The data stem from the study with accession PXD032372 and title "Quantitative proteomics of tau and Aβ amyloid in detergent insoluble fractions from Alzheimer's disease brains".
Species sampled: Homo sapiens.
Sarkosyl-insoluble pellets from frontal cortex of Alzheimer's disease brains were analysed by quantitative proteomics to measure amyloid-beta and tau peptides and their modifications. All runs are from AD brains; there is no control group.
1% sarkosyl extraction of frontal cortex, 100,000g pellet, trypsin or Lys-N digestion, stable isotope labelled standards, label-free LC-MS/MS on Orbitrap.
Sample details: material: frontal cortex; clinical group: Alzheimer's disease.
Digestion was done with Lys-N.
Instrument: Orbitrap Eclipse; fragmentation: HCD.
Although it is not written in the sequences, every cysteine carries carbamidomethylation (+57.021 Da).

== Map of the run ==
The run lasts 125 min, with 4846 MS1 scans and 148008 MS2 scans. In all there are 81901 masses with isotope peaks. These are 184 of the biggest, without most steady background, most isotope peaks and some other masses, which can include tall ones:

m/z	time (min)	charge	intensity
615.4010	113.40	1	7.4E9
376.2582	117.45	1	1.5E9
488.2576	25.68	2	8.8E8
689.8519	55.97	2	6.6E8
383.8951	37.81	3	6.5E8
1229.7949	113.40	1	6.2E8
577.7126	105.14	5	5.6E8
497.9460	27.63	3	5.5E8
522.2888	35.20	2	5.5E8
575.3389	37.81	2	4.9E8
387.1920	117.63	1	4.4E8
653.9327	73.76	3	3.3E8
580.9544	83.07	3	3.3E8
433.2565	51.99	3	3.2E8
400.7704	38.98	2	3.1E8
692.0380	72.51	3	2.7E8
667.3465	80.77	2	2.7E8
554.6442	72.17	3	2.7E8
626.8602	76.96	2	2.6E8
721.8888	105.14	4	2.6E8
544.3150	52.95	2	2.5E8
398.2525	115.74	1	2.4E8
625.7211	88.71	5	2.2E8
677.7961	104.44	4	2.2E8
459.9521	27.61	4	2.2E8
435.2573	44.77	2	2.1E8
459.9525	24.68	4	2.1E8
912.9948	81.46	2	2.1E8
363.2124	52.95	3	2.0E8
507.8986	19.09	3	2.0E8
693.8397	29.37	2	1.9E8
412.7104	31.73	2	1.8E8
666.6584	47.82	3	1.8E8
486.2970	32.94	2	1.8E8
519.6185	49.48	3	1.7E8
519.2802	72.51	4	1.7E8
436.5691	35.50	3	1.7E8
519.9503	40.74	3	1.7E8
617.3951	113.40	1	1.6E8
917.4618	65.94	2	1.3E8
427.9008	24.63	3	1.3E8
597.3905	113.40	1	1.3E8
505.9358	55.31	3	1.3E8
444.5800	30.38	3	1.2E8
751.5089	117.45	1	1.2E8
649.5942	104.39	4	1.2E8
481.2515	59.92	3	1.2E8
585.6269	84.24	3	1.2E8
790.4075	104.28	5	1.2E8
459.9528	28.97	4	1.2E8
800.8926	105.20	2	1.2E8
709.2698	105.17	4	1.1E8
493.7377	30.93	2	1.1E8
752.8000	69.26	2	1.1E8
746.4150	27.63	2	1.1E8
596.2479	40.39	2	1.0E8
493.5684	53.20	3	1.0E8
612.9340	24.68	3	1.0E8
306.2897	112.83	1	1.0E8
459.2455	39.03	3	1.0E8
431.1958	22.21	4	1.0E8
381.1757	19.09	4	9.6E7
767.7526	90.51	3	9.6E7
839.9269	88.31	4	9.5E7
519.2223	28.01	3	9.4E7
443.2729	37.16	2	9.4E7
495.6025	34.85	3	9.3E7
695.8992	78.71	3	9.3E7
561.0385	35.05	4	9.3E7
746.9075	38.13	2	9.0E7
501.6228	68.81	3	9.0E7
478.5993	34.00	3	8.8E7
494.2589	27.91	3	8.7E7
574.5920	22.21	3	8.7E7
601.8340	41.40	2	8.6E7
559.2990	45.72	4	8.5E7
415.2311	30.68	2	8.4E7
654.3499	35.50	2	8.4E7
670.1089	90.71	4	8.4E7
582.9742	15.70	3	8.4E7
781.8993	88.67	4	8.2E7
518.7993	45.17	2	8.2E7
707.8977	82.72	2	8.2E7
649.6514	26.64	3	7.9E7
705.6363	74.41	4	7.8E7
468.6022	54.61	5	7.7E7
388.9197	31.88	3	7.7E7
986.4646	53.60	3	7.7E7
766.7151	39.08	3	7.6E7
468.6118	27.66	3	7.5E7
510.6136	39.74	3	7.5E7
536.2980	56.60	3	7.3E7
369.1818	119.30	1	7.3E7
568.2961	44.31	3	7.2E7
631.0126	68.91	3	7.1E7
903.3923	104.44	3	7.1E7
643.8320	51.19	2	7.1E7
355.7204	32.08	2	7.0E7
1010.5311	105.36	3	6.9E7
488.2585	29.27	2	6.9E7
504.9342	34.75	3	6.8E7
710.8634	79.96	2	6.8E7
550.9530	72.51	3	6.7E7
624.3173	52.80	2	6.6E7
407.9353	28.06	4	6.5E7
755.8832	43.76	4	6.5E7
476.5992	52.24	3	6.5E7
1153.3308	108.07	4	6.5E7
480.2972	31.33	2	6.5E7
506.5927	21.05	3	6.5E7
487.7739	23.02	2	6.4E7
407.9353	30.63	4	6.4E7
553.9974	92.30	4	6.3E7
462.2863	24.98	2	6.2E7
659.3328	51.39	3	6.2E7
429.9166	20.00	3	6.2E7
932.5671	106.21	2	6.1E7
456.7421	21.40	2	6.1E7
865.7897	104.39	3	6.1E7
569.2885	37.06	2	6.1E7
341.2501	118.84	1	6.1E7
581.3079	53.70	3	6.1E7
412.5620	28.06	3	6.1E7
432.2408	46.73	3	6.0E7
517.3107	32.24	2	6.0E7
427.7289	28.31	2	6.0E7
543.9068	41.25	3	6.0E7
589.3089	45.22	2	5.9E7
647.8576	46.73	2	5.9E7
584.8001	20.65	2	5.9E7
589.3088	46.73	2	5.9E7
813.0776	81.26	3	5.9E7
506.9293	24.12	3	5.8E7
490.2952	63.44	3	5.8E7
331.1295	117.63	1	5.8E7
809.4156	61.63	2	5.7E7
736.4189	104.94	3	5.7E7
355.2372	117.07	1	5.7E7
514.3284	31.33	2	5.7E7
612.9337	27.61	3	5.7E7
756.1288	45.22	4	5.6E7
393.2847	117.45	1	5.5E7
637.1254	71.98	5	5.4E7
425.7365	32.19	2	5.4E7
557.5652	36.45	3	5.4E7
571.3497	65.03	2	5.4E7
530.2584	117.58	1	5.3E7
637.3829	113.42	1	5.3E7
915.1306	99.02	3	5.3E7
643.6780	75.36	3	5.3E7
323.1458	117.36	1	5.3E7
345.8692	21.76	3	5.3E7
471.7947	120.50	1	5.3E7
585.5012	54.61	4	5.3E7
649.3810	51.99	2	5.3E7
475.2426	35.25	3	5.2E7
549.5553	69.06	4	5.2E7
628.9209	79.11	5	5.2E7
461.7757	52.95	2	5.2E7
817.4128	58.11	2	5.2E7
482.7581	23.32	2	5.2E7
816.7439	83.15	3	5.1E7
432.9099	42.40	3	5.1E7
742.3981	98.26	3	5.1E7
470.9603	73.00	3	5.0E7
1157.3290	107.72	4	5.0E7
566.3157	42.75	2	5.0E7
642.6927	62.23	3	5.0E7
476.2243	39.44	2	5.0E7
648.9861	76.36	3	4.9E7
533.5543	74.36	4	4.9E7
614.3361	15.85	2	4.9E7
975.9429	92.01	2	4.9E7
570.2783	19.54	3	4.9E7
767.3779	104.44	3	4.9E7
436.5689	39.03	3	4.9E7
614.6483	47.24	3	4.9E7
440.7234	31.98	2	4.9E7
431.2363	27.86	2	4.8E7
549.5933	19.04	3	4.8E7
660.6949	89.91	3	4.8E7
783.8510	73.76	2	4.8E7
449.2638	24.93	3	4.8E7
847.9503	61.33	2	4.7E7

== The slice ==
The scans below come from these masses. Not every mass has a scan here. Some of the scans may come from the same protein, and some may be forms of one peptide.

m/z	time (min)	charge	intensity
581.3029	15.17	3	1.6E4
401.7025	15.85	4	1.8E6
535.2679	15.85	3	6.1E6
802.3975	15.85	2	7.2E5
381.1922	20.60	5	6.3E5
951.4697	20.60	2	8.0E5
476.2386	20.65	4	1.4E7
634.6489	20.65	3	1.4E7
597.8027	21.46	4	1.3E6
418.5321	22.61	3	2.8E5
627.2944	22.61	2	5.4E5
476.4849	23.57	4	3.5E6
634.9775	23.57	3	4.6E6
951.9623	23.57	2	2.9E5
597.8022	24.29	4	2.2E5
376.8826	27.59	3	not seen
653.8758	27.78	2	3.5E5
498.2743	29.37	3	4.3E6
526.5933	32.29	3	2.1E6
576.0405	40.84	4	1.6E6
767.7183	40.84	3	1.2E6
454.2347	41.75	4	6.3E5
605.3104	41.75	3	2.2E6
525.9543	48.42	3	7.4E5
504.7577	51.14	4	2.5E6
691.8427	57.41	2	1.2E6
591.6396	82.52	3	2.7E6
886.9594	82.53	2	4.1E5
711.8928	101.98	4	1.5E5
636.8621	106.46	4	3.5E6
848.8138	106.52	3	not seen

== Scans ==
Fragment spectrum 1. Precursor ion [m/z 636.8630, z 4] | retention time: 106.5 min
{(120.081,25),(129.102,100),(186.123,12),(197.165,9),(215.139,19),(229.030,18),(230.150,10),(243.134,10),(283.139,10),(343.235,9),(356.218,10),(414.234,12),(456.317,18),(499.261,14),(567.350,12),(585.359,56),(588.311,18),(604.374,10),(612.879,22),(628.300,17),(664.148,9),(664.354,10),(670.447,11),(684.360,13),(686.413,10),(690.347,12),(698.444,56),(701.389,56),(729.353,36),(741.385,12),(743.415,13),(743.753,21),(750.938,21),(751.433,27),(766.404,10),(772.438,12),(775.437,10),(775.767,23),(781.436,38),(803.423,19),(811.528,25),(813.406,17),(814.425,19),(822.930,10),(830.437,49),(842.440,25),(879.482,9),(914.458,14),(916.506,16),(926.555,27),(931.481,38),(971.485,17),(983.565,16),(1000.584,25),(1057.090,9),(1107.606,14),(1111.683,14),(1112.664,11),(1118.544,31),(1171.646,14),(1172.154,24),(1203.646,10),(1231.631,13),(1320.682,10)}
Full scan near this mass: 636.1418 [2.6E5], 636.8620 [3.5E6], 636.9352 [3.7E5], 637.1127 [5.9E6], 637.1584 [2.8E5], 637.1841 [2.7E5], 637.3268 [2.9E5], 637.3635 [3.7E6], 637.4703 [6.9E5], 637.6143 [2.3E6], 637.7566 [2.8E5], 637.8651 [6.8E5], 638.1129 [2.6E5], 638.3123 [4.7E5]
Candidates: {"KTLLEILDGKIFELTELRDNLA": 0.99}
Source protein: Homer protein homolog 1 (HOMER1, Q86YM7)
Annotated peaks:
- immonium F, 120.081
- internal-GK, 186.123
- internal-TL, 215.139
- b2, 230.150
- internal-LE, 243.134
- b3, 343.235
- internal-LLE, 356.218
- internal-LDGK, 414.234
- b4, 456.317
- internal-LRDN, 499.261
- b5-H2O, 567.350
- b5, 585.359
- y5, 588.311
- b11-NH3++, 604.374
- b11++, 612.879
- a6, 670.447
- y6-NH3, 684.360
- b12++, 686.413
- b6, 698.444
- y6, 701.389
- b19+++, 743.415
- b19+++ M+1, 743.753
- b13++, 750.938
- y20+++, 772.438
- y13++, 781.436
- b7, 811.528
- y7-NH3, 813.406
- y7, 830.437
- y8-NH3, 914.458
- b8, 926.555
- y8, 931.481
- b9, 983.565
- b10, 1111.683
- b20++, 1171.646
- b20++ M+1, 1172.154
- y11, 1320.682

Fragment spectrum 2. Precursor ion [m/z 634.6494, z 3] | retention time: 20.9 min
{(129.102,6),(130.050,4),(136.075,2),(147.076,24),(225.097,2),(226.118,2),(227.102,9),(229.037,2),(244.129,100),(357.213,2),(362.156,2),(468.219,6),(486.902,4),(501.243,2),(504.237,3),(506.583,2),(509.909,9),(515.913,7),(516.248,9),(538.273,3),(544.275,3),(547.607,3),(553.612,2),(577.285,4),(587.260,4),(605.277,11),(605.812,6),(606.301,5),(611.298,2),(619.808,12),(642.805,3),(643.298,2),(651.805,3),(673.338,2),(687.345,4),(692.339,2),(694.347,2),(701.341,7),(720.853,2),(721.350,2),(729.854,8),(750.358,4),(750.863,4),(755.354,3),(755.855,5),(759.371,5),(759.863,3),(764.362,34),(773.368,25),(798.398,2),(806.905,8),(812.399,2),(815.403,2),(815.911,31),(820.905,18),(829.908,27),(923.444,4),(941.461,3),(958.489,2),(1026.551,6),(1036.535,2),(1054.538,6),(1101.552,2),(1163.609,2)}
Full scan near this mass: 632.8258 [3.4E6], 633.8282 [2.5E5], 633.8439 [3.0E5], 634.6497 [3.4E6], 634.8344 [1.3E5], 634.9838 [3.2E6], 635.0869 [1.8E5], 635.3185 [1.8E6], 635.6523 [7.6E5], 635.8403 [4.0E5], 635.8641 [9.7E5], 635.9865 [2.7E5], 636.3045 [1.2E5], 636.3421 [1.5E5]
Candidates: {"KDSHHPARTAHYGSLPQ": 0.99}
Source protein: Myelin basic protein (MBP, P02686)
Annotated peaks:
- y1-NH3, 130.050
- immonium Y, 136.075
- y1, 147.076
- internal-SH, 225.097
- b2-H2O, 226.118
- b2-NH3, 227.102
- b2, 244.129
- y3, 357.213
- internal-SHH, 362.156
- b4, 468.219
- y15+++, 553.612
- a5, 577.285
- b5, 605.277
- b11-NH3++, 611.298
- b11++, 619.808
- b12-H2O++, 692.339
- b12++, 701.341
- b13-H2O++, 720.853
- b13-H2O++ M+1, 721.350
- b13++, 729.854
- b7-H2O, 755.354
- b14-H2O++, 764.362
- b7, 773.368
- b15-H2O++, 820.905
- b15++, 829.908
- b10, 1101.552

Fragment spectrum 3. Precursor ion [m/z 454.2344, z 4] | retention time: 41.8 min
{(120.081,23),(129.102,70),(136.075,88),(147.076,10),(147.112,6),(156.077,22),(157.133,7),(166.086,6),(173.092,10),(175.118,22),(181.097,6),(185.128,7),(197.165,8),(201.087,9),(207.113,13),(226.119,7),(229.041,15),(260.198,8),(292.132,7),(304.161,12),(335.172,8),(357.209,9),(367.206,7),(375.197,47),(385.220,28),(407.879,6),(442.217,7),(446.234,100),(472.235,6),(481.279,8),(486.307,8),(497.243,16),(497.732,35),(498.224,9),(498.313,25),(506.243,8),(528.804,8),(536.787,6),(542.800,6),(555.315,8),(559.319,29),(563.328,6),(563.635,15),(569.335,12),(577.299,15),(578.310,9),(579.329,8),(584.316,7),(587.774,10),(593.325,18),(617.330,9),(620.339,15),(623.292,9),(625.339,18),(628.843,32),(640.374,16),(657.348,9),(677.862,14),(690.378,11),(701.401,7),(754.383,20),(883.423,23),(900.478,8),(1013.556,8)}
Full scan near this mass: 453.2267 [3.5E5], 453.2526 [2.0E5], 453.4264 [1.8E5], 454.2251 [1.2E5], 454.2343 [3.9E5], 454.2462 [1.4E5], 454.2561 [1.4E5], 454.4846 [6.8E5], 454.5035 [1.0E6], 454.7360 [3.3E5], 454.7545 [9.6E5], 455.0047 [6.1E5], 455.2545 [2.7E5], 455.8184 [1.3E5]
Candidates: {"KQQLAAYQEEAERLH": 0.99}
Source protein: Homer protein homolog 1 (HOMER1, Q86YM7)
Annotated peaks:
- b2-H2O++, 120.081
- immonium Y, 136.075
- y1, 156.077
- b3-H2O, 367.206
- b3, 385.220
- y7++, 442.217
- b4-NH3, 481.279
- y8-H2O++, 497.243
- y8-NH3++, 497.732
- b4, 498.313
- y8++, 506.243
- b5, 569.335
- y9++, 587.774
- y10++, 623.292
- y5, 625.339
- b6, 640.374
- y6, 754.383
- y7, 883.423
Further peaks fit a co-eluting peptide: KDIDGKKDITAALAAER [z=4] - y1 175.118, y2 304.161, b3 357.209, y3 375.197, y4 446.234, b4 472.235, y5 559.319, b8 900.478, b9 1013.556

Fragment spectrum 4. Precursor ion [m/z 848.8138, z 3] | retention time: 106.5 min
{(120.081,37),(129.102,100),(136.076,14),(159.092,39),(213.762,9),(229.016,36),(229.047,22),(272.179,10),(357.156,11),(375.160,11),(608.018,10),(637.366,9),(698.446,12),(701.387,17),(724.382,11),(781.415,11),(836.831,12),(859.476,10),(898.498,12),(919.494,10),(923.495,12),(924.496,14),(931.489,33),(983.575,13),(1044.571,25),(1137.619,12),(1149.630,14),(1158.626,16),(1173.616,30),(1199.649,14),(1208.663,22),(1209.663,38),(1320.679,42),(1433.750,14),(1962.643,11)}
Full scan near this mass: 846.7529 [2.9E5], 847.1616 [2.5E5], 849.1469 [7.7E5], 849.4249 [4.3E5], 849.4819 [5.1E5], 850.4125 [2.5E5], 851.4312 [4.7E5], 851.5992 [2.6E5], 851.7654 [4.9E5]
The same neutral mass as scan 1, in a different charge state and at about the same time. Recurring here: that scan's b6, b9, y6, y8 and y11.
Candidates: {"KTLLEILDGKIFELTELRDNLA": 0.90}
Source protein: Homer protein homolog 1 (HOMER1, Q86YM7)
Annotated peaks:
- immonium F, 120.081
- b6, 698.446
- y6, 701.387
- y8, 931.489
- b9, 983.575
- y9, 1044.571
- y20-NH3++, 1149.630
- y10, 1173.616
- y21-H2O++, 1199.649
- y21++, 1208.663
- y11, 1320.679
- y12, 1433.750

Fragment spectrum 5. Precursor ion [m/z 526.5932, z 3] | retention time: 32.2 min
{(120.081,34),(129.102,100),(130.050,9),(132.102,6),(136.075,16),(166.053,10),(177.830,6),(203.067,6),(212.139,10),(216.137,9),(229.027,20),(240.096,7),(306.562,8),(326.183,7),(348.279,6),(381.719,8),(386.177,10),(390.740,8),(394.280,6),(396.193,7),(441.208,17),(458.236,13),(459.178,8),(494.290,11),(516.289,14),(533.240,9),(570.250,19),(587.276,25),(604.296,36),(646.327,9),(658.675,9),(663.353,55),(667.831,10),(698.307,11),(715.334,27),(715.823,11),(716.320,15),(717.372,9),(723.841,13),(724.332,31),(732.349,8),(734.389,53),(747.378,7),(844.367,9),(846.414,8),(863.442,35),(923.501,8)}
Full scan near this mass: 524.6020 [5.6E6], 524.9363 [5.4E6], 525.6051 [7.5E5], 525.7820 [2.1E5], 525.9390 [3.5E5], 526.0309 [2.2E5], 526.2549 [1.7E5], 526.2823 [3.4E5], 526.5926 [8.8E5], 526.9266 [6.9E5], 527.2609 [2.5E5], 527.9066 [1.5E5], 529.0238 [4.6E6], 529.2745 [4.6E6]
Candidates: {"KSQNEQEAFRNNL": 0.99}
Source protein: Homer protein homolog 1 (HOMER1, Q86YM7)
Annotated peaks:
- immonium F, 120.081
- y1, 132.102
- b2, 216.137
- b3-H2O, 326.183
- b4-NH3, 441.208
- b4, 458.236
- y4, 516.289
- b5-NH3, 570.250
- b5, 587.276
- y5-NH3, 646.327
- y5, 663.353
- b6-NH3, 698.307
- b6, 715.334
- y6-NH3, 717.372
- b12++, 723.841
- y6, 734.389
- b7, 844.367
- y7-NH3, 846.414
- y7, 863.442

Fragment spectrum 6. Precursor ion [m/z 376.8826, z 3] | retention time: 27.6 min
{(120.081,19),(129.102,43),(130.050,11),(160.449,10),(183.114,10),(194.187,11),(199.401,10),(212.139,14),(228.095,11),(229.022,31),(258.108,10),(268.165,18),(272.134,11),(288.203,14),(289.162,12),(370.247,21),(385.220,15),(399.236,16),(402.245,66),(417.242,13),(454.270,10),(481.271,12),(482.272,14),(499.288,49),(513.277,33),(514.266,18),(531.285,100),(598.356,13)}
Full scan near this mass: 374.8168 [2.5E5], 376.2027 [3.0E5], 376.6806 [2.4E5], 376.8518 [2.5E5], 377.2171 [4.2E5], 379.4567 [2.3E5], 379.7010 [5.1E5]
Candidates: {"KLQEVEIRN": 0.99}
Source protein: Homer protein homolog 1 (HOMER1, Q86YM7)
Annotated peaks:
- internal-QE, 258.108
- y2-NH3, 272.134
- y2, 289.162
- b3, 370.247
- y3-NH3, 385.220
- internal-EIR, 399.236
- y3, 402.245
- b4-H2O, 481.271
- b4, 499.288
- y4-H2O, 513.277
- y4-NH3, 514.266
- y4, 531.285
- b5, 598.356

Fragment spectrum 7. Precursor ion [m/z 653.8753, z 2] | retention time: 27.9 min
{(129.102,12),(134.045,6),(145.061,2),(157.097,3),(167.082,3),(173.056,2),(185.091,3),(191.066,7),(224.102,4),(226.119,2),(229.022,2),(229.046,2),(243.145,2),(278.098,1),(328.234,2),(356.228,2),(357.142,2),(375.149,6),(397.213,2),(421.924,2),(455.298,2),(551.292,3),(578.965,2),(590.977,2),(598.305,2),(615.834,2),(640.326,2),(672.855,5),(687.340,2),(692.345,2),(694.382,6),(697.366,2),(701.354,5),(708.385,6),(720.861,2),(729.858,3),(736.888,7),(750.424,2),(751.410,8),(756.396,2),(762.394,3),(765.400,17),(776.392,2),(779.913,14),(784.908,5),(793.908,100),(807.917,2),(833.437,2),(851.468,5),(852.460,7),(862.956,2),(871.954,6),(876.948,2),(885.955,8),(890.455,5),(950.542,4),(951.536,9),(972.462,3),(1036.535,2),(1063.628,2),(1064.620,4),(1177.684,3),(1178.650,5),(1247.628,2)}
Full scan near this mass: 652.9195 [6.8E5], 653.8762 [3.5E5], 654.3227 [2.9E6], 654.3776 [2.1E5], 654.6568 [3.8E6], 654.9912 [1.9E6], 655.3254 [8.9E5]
Candidates: {"KNIVTPRTPPPS": 0.90}
Source protein: Myelin basic protein (MBP, P02686)
Annotated peaks:
- y2-H2O, 185.091
- b2-NH3, 226.119
- b2, 243.145
- a3, 328.234
- b3, 356.228
- y4, 397.213
- b4, 455.298
- y7, 751.410
- y8, 852.460
- y9, 951.536
- y10, 1064.620
- y11, 1178.650

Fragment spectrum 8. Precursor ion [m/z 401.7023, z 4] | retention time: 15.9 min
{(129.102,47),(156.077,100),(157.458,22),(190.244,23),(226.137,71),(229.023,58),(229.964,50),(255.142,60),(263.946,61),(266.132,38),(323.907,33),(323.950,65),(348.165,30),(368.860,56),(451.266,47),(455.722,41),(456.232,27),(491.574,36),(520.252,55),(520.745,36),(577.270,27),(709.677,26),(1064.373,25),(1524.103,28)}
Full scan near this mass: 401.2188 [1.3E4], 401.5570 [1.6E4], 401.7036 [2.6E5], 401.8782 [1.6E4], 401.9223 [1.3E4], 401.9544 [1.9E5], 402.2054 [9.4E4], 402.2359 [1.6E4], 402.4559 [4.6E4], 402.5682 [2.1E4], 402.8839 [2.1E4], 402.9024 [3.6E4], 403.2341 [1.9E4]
Candidates: {"KSHGRTQDENPVVH": 0.90}
Source protein: Myelin basic protein (MBP, P02686)
Annotated peaks:
- y1, 156.077
- y4++, 226.137
- y2, 255.142
- y4, 451.266
- b9++, 520.252
- b10++, 577.270

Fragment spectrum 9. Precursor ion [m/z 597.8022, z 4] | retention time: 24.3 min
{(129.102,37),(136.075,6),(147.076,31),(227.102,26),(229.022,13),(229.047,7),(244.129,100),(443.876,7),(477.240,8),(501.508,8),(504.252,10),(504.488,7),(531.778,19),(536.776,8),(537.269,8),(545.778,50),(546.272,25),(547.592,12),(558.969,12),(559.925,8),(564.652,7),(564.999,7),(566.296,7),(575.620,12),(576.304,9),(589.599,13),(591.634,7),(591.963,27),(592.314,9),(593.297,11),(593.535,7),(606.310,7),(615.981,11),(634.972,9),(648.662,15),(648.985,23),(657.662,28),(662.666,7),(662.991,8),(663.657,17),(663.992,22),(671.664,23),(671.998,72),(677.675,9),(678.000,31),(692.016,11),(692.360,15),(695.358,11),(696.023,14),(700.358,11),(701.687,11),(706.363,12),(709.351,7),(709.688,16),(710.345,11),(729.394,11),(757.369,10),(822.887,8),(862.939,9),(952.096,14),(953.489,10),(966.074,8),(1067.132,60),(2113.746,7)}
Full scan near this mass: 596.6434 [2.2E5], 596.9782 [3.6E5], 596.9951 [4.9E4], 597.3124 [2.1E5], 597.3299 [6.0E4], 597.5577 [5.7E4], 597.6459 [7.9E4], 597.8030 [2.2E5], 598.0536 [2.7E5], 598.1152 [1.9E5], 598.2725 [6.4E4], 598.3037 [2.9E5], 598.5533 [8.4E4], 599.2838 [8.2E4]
Candidates: {"KRGSGKDSHHPAR(cit)TAHYGSLPQ": 0.35}
Source protein: Myelin basic protein (MBP, P02686), if the peptide is right
Annotated peaks:
- immonium Y, 136.075
- y1, 147.076
- y2-NH3, 227.102
- y2, 244.129
- b9++, 477.240
- b10-H2O++, 536.776
- b10-NH3++, 537.269
- b10++, 545.778
- b16+++, 575.620
- precursor-H2O++++, 593.297
- precursor-NH3++++, 593.535
- y17+++, 634.972
- b18+++, 648.985
- b19+++, 678.000
- y13-H2O++, 709.351
- b7, 729.394
- b16++, 862.939
- b9, 953.489

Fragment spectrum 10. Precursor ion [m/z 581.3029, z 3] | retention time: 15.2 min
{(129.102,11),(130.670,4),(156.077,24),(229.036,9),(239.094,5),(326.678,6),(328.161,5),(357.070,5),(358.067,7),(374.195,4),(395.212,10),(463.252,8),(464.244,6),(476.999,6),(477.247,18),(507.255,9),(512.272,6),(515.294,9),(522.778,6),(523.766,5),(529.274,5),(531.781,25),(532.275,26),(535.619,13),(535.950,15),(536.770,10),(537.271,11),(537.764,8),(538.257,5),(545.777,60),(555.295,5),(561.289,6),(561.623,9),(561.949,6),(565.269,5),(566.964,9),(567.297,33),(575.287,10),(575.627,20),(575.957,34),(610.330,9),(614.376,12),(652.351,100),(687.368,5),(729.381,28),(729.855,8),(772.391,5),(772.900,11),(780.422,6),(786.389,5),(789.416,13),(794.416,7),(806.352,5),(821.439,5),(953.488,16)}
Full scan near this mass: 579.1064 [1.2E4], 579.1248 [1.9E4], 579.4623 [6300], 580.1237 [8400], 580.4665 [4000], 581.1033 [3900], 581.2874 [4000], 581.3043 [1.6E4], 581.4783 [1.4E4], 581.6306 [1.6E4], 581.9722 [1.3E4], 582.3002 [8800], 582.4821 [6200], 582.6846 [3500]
Candidates: {"KRGSGKDSHHPARTAH": 0.90}
Source protein: Myelin basic protein (MBP, P02686)
Annotated peaks:
- y1, 156.077
- y6++, 326.678
- y3, 328.161
- y7++, 395.212
- b9++, 477.247
- y9++, 507.255
- b10-H2O++, 536.770
- b10-NH3++, 537.271
- b10++, 545.777
- y5, 555.295
- precursor-NH3+++, 575.627
- precursor-NH3+++ M+1, 575.957
- b6, 614.376
- y6, 652.351
- y7-NH3, 772.391
- y7, 789.416
- b9, 953.488

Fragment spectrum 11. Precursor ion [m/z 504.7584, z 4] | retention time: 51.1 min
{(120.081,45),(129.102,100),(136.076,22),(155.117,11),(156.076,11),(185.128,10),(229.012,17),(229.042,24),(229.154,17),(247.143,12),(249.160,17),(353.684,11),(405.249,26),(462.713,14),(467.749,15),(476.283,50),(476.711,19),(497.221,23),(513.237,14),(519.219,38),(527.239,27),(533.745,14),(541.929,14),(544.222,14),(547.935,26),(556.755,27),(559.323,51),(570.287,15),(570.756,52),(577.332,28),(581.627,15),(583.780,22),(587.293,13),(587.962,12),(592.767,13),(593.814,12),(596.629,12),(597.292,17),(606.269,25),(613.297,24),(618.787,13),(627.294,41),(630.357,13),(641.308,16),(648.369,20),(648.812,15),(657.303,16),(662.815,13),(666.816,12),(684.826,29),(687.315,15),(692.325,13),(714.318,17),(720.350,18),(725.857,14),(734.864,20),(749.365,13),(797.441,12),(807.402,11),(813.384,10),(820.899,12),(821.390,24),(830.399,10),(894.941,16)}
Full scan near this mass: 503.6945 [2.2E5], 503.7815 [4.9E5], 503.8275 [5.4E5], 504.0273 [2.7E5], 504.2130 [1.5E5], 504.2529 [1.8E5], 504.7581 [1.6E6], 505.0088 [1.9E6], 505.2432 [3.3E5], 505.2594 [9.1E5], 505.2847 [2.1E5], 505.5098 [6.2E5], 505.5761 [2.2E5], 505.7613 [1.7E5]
Candidates: {"KYLATASTMDHARHGFLP": 0.99}
Source protein: Myelin basic protein (MBP, P02686)
Annotated peaks:
- immonium F, 120.081
- immonium Y, 136.076
- y2, 229.154
- b3, 405.249
- y8++, 467.749
- b4, 476.283
- b5-H2O, 559.323
- b5, 577.332
- b16+++, 596.629
- b6-H2O, 630.357
- y11++, 641.308
- b6, 648.369
- y12++, 684.826
- y13++, 720.350
- y7, 797.441
- b15++, 820.899

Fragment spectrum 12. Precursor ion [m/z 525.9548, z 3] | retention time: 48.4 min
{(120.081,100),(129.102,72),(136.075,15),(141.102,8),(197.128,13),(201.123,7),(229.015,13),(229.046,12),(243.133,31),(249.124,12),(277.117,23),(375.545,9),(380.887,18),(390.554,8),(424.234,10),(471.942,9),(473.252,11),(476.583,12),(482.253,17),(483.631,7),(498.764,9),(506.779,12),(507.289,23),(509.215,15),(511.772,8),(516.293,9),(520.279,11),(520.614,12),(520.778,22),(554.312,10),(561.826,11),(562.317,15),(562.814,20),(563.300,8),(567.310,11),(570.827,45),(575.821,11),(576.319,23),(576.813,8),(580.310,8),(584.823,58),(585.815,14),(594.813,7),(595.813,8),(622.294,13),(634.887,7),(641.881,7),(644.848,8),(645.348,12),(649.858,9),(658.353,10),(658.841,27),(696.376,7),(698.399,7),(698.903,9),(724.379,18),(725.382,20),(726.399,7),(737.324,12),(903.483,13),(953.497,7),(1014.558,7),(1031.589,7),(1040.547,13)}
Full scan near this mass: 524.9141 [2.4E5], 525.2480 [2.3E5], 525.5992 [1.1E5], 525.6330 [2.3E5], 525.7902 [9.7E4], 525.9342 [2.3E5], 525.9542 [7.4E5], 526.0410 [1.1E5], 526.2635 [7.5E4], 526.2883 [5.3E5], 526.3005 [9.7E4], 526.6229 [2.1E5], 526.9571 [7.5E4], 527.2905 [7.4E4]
Candidates: {"KGTVSSRITTHFEL": 0.90}
Source protein: GTP:AMP phosphotransferase AK3, mitochondrial (AK3, Q9UIJ7)
Annotated peaks:
- immonium F, 120.081
- y2-H2O, 243.133
- b10-H2O++, 507.289
- b10++, 516.293
- precursor-NH3+++, 520.279
- precursor-NH3+++ M+1, 520.614
- b11-H2O++, 575.821
- b11-NH3++, 576.319
- b11++, 584.823
- y10++, 595.813
- y11++, 645.348
- b12-NH3++, 649.858
- b12++, 658.353
- b7-H2O, 698.399
- y13++, 724.379
- b10-NH3, 1014.558
- b10, 1031.589
Further peaks fit a co-eluting peptide: KTPVPSDIDISRSC [z=3] - y4 509.215, y5 622.294, b7 725.382, y6 737.324, b9 953.497

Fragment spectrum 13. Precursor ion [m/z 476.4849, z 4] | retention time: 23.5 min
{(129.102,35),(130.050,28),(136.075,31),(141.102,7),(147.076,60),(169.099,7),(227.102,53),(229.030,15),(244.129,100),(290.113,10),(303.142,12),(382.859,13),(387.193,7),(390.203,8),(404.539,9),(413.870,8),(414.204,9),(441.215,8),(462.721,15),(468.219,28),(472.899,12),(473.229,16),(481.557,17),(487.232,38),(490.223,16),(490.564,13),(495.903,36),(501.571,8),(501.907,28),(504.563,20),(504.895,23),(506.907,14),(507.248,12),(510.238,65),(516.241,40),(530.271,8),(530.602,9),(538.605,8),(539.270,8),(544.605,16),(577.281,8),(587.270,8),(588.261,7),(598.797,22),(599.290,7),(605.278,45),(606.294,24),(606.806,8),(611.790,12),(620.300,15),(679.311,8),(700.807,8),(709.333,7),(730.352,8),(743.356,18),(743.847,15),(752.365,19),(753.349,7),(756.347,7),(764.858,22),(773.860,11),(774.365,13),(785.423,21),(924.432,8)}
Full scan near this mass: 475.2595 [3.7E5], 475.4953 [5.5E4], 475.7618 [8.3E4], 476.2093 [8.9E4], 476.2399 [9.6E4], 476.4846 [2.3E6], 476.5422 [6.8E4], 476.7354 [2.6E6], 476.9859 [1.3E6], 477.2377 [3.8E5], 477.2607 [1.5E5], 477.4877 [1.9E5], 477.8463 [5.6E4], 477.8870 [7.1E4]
Compared with scan 2, the neutral mass is about 0.98 Da heavier. Shared peaks include scan 2's b2, b4, b5 and y1. Moved by the same mass, divided by the ion's charge: scan 2's b11++ to 620.300.
Candidates: {"KDSHHPAR(cit)TAHYGSLPQ": 0.85}
Source protein: Myelin basic protein (MBP, P02686)
Annotated peaks:
- y1-NH3, 130.050
- immonium Y, 136.075
- internal-PA-CO, 141.102
- y1, 147.076
- internal-PA, 169.099
- b2-NH3, 227.102
- b2, 244.129
- b5++, 303.142
- b11+++, 413.870
- b11+++ M+1, 414.204
- b4, 468.219
- b9-H2O++, 507.248
- b14+++, 516.241
- a5, 577.281
- b5-H2O, 587.270
- b5, 605.278
- b11-NH3++, 611.790
- b11++, 620.300
- b7-NH3, 756.347
- b14-H2O++, 764.858
- b14++, 773.860
- b14++ M+1, 774.365

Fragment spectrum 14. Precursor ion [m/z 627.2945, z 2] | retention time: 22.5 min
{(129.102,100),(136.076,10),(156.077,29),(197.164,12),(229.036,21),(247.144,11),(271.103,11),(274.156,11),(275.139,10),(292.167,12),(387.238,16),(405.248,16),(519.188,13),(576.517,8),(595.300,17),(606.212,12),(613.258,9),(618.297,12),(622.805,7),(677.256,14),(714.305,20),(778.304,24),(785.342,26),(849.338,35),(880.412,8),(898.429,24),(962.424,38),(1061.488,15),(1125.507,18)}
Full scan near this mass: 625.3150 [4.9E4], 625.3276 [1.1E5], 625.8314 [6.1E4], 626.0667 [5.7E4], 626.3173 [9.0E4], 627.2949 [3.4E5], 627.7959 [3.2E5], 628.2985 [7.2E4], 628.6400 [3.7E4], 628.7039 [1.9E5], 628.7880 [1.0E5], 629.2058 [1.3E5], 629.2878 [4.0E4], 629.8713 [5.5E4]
Candidates: {"KYLATASTM(ox)DH": 0.99}
Source protein: Myelin basic protein (MBP, P02686)
Annotated peaks:
- immonium Y, 136.076
- y1, 156.077
- y2, 271.103
- b2-H2O, 274.156
- b2-NH3, 275.139
- b2, 292.167
- b3-H2O, 387.238
- b3, 405.248
- y4, 519.188
- precursor-CH4SO++, 595.300
- y5, 606.212
- y6-CH4SO, 613.258
- precursor-H2O++, 618.297
- y6, 677.256
- y7-CH4SO, 714.305
- y7, 778.304
- y8-CH4SO, 785.342
- y8, 849.338
- y9-CH4SO, 898.429
- y9, 962.424
- y10-CH4SO, 1061.488
- y10, 1125.507

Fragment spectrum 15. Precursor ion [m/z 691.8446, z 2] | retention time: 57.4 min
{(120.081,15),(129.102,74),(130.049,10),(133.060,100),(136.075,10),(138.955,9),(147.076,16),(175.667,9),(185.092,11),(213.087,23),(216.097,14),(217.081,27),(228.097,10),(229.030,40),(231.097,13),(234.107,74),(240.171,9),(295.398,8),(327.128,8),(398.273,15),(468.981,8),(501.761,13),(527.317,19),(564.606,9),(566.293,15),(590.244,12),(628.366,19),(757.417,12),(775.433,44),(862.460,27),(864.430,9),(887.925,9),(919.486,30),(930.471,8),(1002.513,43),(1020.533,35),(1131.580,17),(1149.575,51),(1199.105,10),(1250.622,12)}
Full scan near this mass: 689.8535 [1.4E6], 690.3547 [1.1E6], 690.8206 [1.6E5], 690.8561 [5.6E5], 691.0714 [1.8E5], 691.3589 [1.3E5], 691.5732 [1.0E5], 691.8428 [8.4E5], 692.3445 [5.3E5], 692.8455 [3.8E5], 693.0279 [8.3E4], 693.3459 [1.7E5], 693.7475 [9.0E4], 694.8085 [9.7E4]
Candidates: {"KGVLETFSGTETN": 0.99}
Source protein: GTP:AMP phosphotransferase AK3, mitochondrial (AK3, Q9UIJ7)
Annotated peaks:
- immonium F, 120.081
- y1, 133.060
- internal-ET-H2O, 213.087
- y2-H2O, 216.097
- y2-NH3, 217.081
- internal-ET, 231.097
- y2, 234.107
- b4, 398.273
- b10-H2O++, 501.761
- b5, 527.317
- y6-H2O, 590.244
- b6, 628.366
- b7-H2O, 757.417
- b7, 775.433
- b8, 862.460
- b9, 919.486
- b10, 1020.533
- b11, 1149.575
- b12, 1250.622

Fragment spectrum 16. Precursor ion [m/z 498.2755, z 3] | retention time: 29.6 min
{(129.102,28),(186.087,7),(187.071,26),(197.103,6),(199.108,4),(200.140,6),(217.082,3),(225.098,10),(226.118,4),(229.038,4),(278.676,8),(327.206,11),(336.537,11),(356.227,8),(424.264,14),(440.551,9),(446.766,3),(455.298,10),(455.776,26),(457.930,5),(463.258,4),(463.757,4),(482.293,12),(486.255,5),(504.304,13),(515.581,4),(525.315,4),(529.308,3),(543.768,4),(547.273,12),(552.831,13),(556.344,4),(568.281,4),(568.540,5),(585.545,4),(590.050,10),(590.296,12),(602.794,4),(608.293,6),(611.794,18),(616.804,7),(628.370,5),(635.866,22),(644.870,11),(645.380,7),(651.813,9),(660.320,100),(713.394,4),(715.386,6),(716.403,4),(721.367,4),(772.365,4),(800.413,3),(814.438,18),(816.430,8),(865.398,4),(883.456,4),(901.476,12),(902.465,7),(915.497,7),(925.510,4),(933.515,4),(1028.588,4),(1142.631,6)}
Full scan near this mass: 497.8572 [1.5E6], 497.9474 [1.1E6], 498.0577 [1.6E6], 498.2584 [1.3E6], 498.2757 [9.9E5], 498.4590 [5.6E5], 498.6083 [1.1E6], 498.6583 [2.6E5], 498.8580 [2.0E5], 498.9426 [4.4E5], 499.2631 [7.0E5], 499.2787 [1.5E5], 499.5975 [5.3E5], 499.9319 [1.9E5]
Candidates: {"KNIVTPRTPPPSQ(deam)G": 0.75, "KNIVTPRTPPPSQG picked at isotope +1": 0.20}
Deamidation and a 13C precursor both add about 1 Da.
Source protein: Myelin basic protein (MBP, P02686)
Annotated peaks, taking the likeliest candidate:
- y2-H2O, 187.071
- b2-NH3, 226.118
- b5++, 278.676
- b6++, 327.206
- b3, 356.227
- b8-H2O++, 446.766
- b4, 455.298
- b8++, 455.776
- b9++, 504.304
- b10++, 552.831
- b5, 556.344
- b12-H2O++, 635.866
- b12++, 644.870

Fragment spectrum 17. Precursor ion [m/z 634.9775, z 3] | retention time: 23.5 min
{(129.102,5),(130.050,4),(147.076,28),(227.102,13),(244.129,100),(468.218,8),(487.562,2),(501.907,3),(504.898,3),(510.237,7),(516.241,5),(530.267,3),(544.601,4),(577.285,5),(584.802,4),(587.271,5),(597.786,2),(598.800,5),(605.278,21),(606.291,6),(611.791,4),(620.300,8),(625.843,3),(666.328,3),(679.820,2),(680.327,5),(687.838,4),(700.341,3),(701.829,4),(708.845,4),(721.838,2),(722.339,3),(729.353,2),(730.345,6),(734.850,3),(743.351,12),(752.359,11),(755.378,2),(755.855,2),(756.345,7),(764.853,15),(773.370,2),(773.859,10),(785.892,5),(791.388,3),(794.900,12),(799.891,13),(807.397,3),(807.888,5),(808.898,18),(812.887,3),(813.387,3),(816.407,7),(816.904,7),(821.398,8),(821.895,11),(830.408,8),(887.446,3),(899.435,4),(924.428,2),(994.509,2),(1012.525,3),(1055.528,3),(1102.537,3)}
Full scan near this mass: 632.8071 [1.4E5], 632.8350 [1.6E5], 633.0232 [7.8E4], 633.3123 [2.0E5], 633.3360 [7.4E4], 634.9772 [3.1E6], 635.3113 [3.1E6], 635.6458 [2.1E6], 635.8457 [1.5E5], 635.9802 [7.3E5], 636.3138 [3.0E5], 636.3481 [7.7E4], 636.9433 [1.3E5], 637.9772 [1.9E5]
Same neutral mass as scan 13, in a different charge state and at about the same time. Recurring here: that scan's b2, b4, b5, b11++, b14++ and y1.
Candidates: {"KDSHHPAR(cit)TAHYGSLPQ": 0.85}
Source protein: Myelin basic protein (MBP, P02686)
Annotated peaks:
- y1-NH3, 130.050
- y1, 147.076
- b2-NH3, 227.102
- b2, 244.129
- b4, 468.218
- a5, 577.285
- b5-H2O, 587.271
- b5, 605.278
- b11-NH3++, 611.791
- b11++, 620.300
- b12++, 701.829
- b13-NH3++, 721.838
- b13-NH3++ M+1, 722.339
- b13++, 730.345
- b7-NH3, 756.345
- b14-H2O++, 764.853
- b7, 773.370
- b14++, 773.859
- b15-H2O++, 821.398
- b15-NH3++, 821.895
- b15++, 830.408
- b10, 1102.537

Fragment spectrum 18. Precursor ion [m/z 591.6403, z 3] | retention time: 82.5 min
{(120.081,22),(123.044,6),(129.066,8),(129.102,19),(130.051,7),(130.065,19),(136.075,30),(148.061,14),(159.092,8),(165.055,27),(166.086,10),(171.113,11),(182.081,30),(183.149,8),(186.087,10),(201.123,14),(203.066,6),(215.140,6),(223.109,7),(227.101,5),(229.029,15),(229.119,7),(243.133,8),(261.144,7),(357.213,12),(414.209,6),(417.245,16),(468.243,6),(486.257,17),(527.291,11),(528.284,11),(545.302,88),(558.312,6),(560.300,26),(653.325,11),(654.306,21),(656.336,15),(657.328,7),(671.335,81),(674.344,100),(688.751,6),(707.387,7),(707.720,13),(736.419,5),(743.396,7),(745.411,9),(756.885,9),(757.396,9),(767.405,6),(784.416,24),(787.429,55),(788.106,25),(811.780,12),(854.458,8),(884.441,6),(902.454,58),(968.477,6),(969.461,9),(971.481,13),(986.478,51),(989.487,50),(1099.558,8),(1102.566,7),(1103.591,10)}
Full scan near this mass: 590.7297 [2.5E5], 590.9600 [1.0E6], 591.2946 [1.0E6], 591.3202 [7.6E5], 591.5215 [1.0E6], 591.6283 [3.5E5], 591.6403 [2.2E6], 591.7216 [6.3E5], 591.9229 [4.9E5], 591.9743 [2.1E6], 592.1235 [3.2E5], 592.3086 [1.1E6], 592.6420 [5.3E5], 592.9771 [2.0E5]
Candidates: {"KDLEGQLSDLEQRLE": 0.99}
Source protein: Homer protein homolog 1 (HOMER1, Q86YM7)
Annotated peaks:
- y1-H2O, 130.051
- y1, 148.061
- internal-GQ, 186.087
- internal-LS, 201.123
- internal-SD, 203.066
- b2-NH3, 227.101
- internal-DL, 229.119
- y2-H2O, 243.133
- y2, 261.144
- b3, 357.213
- internal-EQR, 414.209
- y3, 417.245
- b4-H2O, 468.243
- b4, 486.257
- y4-H2O, 527.291
- y4, 545.302
- b6-H2O, 653.325
- b6-NH3, 654.306
- y5-H2O, 656.336
- b6, 671.335
- y5, 674.344
- b13++, 756.885
- b7, 784.416
- y6, 787.429
- y7-H2O, 884.441
- y7, 902.454
- y8-H2O, 971.481
- b9, 986.478
- y8, 989.487
- b10, 1099.558
- y9, 1102.566

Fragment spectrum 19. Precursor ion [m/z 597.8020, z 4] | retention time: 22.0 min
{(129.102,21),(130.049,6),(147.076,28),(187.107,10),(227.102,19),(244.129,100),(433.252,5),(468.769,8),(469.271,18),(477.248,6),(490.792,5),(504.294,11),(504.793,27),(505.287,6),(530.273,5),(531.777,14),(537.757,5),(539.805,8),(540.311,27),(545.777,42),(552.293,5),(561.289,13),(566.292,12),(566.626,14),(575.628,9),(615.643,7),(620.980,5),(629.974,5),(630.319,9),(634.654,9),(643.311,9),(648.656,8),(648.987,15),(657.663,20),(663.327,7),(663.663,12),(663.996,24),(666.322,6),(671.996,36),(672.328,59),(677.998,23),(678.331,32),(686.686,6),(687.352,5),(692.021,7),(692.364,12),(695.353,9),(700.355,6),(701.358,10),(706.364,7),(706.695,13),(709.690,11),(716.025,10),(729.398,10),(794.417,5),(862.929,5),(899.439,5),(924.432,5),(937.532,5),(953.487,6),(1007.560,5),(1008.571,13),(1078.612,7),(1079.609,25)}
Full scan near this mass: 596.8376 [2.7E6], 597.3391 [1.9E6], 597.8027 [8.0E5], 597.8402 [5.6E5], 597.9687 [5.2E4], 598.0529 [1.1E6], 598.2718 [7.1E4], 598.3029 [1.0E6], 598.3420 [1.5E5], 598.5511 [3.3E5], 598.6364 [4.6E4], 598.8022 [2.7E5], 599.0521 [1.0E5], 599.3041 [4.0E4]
Candidates: {"KRGSGKDSHHPAR(cit)TAHYGSLPQ": 0.30}
Source protein: Myelin basic protein (MBP, P02686), if the peptide is right
Annotated peaks:
- y1-NH3, 130.049
- y1, 147.076
- y2-NH3, 227.102
- y2, 244.129
- b9++, 477.248
- b10++, 545.777
- b16+++, 575.628
- b17+++, 629.974
- b18+++, 648.987
- b19+++, 677.998
- b19+++ M+1, 678.331
- b7, 729.398
- b16++, 862.929
- b9, 953.487

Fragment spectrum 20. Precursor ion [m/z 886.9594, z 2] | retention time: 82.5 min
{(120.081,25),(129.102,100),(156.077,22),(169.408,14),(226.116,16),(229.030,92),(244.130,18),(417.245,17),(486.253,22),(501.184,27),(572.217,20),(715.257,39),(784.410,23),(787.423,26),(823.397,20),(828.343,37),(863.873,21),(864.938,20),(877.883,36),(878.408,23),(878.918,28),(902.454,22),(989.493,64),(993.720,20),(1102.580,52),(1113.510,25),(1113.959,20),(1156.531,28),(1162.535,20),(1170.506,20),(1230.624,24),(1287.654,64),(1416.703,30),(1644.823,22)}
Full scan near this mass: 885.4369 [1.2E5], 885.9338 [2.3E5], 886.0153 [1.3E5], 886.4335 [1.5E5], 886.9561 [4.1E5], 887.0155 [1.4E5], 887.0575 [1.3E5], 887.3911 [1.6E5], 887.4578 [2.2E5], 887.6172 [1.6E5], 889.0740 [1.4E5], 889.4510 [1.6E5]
The same neutral mass as scan 18, at another charge and at about the same time. Shared peaks include scan 18's b4, b7, y3, y6, y7, y8 and y9.
Candidates: {"KDLEGQLSDLEQRLE": 0.90}
Source protein: Homer protein homolog 1 (HOMER1, Q86YM7)
Annotated peaks:
- b2-H2O, 226.116
- b2, 244.130
- y3, 417.245
- b4, 486.253
- b7, 784.410
- y6, 787.423
- y7, 902.454
- y8, 989.493
- y9, 1102.580
- y10, 1230.624
- y11, 1287.654
- y12, 1416.703
- y14, 1644.823

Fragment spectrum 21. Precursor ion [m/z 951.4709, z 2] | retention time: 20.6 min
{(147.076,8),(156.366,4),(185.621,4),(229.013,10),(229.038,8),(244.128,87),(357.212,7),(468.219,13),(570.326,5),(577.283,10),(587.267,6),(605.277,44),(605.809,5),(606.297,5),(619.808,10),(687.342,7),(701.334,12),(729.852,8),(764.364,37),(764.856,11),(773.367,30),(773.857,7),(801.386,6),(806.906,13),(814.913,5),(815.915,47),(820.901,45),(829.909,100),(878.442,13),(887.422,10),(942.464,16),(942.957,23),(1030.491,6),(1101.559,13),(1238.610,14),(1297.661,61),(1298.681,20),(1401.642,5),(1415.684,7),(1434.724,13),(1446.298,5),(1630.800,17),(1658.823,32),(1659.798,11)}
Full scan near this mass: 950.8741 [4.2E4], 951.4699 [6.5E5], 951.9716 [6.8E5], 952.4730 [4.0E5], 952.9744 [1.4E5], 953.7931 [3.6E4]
The same neutral mass as scan 2, in a different charge state and at about the same time. Shared peaks include scan 2's b7, b10, b11++, b12++, b13++, b15++, y1 and y3.
Candidates: {"KDSHHPARTAHYGSLPQ": 0.99}
Source protein: Myelin basic protein (MBP, P02686)
Annotated peaks:
- y1, 147.076
- b2, 244.128
- y3, 357.212
- b4, 468.219
- a5, 577.283
- b5-H2O, 587.267
- b5, 605.277
- b11++, 619.808
- b12++, 701.334
- b13++, 729.852
- b14-H2O++, 764.364
- b14-NH3++, 764.856
- b7, 773.367
- y7, 801.386
- b15-H2O++, 820.901
- b15++, 829.909
- b16++, 878.442
- y16++, 887.422
- precursor-H2O++, 942.464
- precursor-NH3++, 942.957
- b10, 1101.559
- b11, 1238.610
- y12, 1297.661
- y13, 1434.724
- b15, 1658.823

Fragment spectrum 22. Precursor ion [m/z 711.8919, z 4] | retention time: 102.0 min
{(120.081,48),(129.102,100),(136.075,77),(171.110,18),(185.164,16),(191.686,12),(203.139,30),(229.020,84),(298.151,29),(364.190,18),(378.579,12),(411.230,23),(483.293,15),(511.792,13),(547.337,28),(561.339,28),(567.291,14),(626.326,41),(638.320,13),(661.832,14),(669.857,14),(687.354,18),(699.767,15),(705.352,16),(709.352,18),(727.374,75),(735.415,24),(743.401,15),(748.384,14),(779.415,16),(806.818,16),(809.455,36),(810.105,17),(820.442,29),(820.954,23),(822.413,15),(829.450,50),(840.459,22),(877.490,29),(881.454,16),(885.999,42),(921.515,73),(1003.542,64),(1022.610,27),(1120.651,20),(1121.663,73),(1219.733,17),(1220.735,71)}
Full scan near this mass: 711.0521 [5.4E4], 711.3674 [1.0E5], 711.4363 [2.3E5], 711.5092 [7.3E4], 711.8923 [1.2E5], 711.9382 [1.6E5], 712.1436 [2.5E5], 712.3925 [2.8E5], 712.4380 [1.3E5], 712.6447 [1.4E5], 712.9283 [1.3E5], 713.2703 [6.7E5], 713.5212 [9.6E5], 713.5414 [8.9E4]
Candidates: {"KLTLLSSELEQRASTIAYLTSQLHAA": 0.90}
Source protein: Coiled-coil domain-containing protein 92 (CCDC92, Q53HC0)
Annotated peaks:
- immonium Y, 136.075
- y3, 298.151
- y7++, 364.190
- y4, 411.230
- y6, 626.326
- y7-H2O, 709.352
- y7, 727.374
- b13++, 735.415
- b15-H2O++, 820.442
- b15-NH3++, 820.954
- b15++, 829.450
- y8, 840.459
- b16-NH3++, 877.490
- b16++, 885.999
- b17++, 921.515

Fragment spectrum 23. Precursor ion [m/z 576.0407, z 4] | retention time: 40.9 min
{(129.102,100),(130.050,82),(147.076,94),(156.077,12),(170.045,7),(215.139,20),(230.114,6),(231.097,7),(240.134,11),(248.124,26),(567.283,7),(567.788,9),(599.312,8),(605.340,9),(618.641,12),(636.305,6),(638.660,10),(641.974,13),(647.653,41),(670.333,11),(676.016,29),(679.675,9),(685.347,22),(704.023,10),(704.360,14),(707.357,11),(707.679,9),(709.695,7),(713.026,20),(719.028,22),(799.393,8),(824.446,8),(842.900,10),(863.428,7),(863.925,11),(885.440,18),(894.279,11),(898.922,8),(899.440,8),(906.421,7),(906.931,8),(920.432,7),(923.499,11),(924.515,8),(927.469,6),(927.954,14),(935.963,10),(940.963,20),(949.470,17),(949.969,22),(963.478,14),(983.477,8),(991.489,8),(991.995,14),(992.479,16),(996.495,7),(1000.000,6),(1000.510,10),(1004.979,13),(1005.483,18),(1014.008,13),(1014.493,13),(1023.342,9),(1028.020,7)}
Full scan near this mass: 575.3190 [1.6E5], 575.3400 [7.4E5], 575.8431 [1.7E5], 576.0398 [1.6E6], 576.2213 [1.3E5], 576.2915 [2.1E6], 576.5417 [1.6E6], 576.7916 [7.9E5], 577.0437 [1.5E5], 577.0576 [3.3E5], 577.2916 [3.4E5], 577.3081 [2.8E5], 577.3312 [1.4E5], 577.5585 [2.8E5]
Candidates: {"KQEIDNARELQEQRDSLTQ": 0.90}
Source protein: Homer protein homolog 1 (HOMER1, Q86YM7)
Annotated peaks:
- y1-NH3, 130.050
- y1, 147.076
- internal-LT, 215.139
- y2-H2O, 230.114
- y2-NH3, 231.097
- b2-NH3, 240.134
- y2, 248.124
- b10++, 599.312
- b15+++, 618.641
- b16+++, 647.653
- b17+++, 685.347
- b18+++, 719.028
- b7, 799.393
- y16-H2O++, 949.470
- y16-NH3++, 949.969

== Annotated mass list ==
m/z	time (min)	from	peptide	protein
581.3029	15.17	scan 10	KRGSGKDSHHPARTAH	MBP
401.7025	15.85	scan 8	KSHGRTQDENPVVH	MBP
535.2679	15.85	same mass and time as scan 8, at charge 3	KSHGRTQDENPVVH	MBP
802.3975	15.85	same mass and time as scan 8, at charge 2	KSHGRTQDENPVVH	MBP
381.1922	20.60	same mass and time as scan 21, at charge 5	KDSHHPARTAHYGSLPQ	MBP
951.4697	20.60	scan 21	KDSHHPARTAHYGSLPQ	MBP
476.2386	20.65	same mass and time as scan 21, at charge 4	KDSHHPARTAHYGSLPQ	MBP
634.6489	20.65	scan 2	KDSHHPARTAHYGSLPQ	MBP
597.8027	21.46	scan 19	KRGSGKDSHHPAR(cit)TAHYGSLPQ (only a guess)	MBP, if the peptide is right
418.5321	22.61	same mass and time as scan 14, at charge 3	KYLATASTM(ox)DH	MBP
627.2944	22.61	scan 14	KYLATASTM(ox)DH	MBP
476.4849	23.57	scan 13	KDSHHPAR(cit)TAHYGSLPQ	MBP
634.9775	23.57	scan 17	KDSHHPAR(cit)TAHYGSLPQ	MBP
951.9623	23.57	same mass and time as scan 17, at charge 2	KDSHHPAR(cit)TAHYGSLPQ	MBP
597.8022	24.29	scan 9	KRGSGKDSHHPAR(cit)TAHYGSLPQ (only a guess)	MBP, if the peptide is right
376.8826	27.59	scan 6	KLQEVEIRN	HOMER1
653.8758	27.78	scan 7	KNIVTPRTPPPS	MBP
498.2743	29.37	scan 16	KNIVTPRTPPPSQ(deam)G (uncertain)	MBP
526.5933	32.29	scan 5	KSQNEQEAFRNNL	HOMER1
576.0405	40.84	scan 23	KQEIDNARELQEQRDSLTQ	HOMER1
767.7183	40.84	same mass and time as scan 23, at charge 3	KQEIDNARELQEQRDSLTQ	HOMER1
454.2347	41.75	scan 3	KQQLAAYQEEAERLH	HOMER1
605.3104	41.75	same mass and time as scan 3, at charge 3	KQQLAAYQEEAERLH	HOMER1
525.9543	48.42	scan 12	KGTVSSRITTHFEL	AK3
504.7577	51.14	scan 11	KYLATASTMDHARHGFLP	MBP
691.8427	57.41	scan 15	KGVLETFSGTETN	AK3
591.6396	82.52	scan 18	KDLEGQLSDLEQRLE	HOMER1
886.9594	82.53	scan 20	KDLEGQLSDLEQRLE	HOMER1
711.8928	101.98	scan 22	KLTLLSSELEQRASTIAYLTSQLHAA	CCDC92
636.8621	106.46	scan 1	KTLLEILDGKIFELTELRDNLA	HOMER1
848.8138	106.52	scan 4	KTLLEILDGKIFELTELRDNLA	HOMER1

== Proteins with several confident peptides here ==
- Scans 1, 3, 4, 5, 6, 18, 20 and 23: 6 peptides of Homer protein homolog 1 (HOMER1, Q86YM7). These scans cover residues 212-226 and 271-348 of its 354 residues.
- Scans 2, 7, 8, 10, 11, 13, 14, 16, 17 and 21: 7 peptides of Myelin basic protein (MBP, P02686). These scans cover residues 147-164, 187-222 and 225-238 of its 304 residues. Scans 9 and 19 may belong here too.
- Scans 12 and 15: 2 peptides of GTP:AMP phosphotransferase AK3, mitochondrial (AK3, Q9UIJ7). These scans cover residues 20-33 and 190-202 of its 227 residues.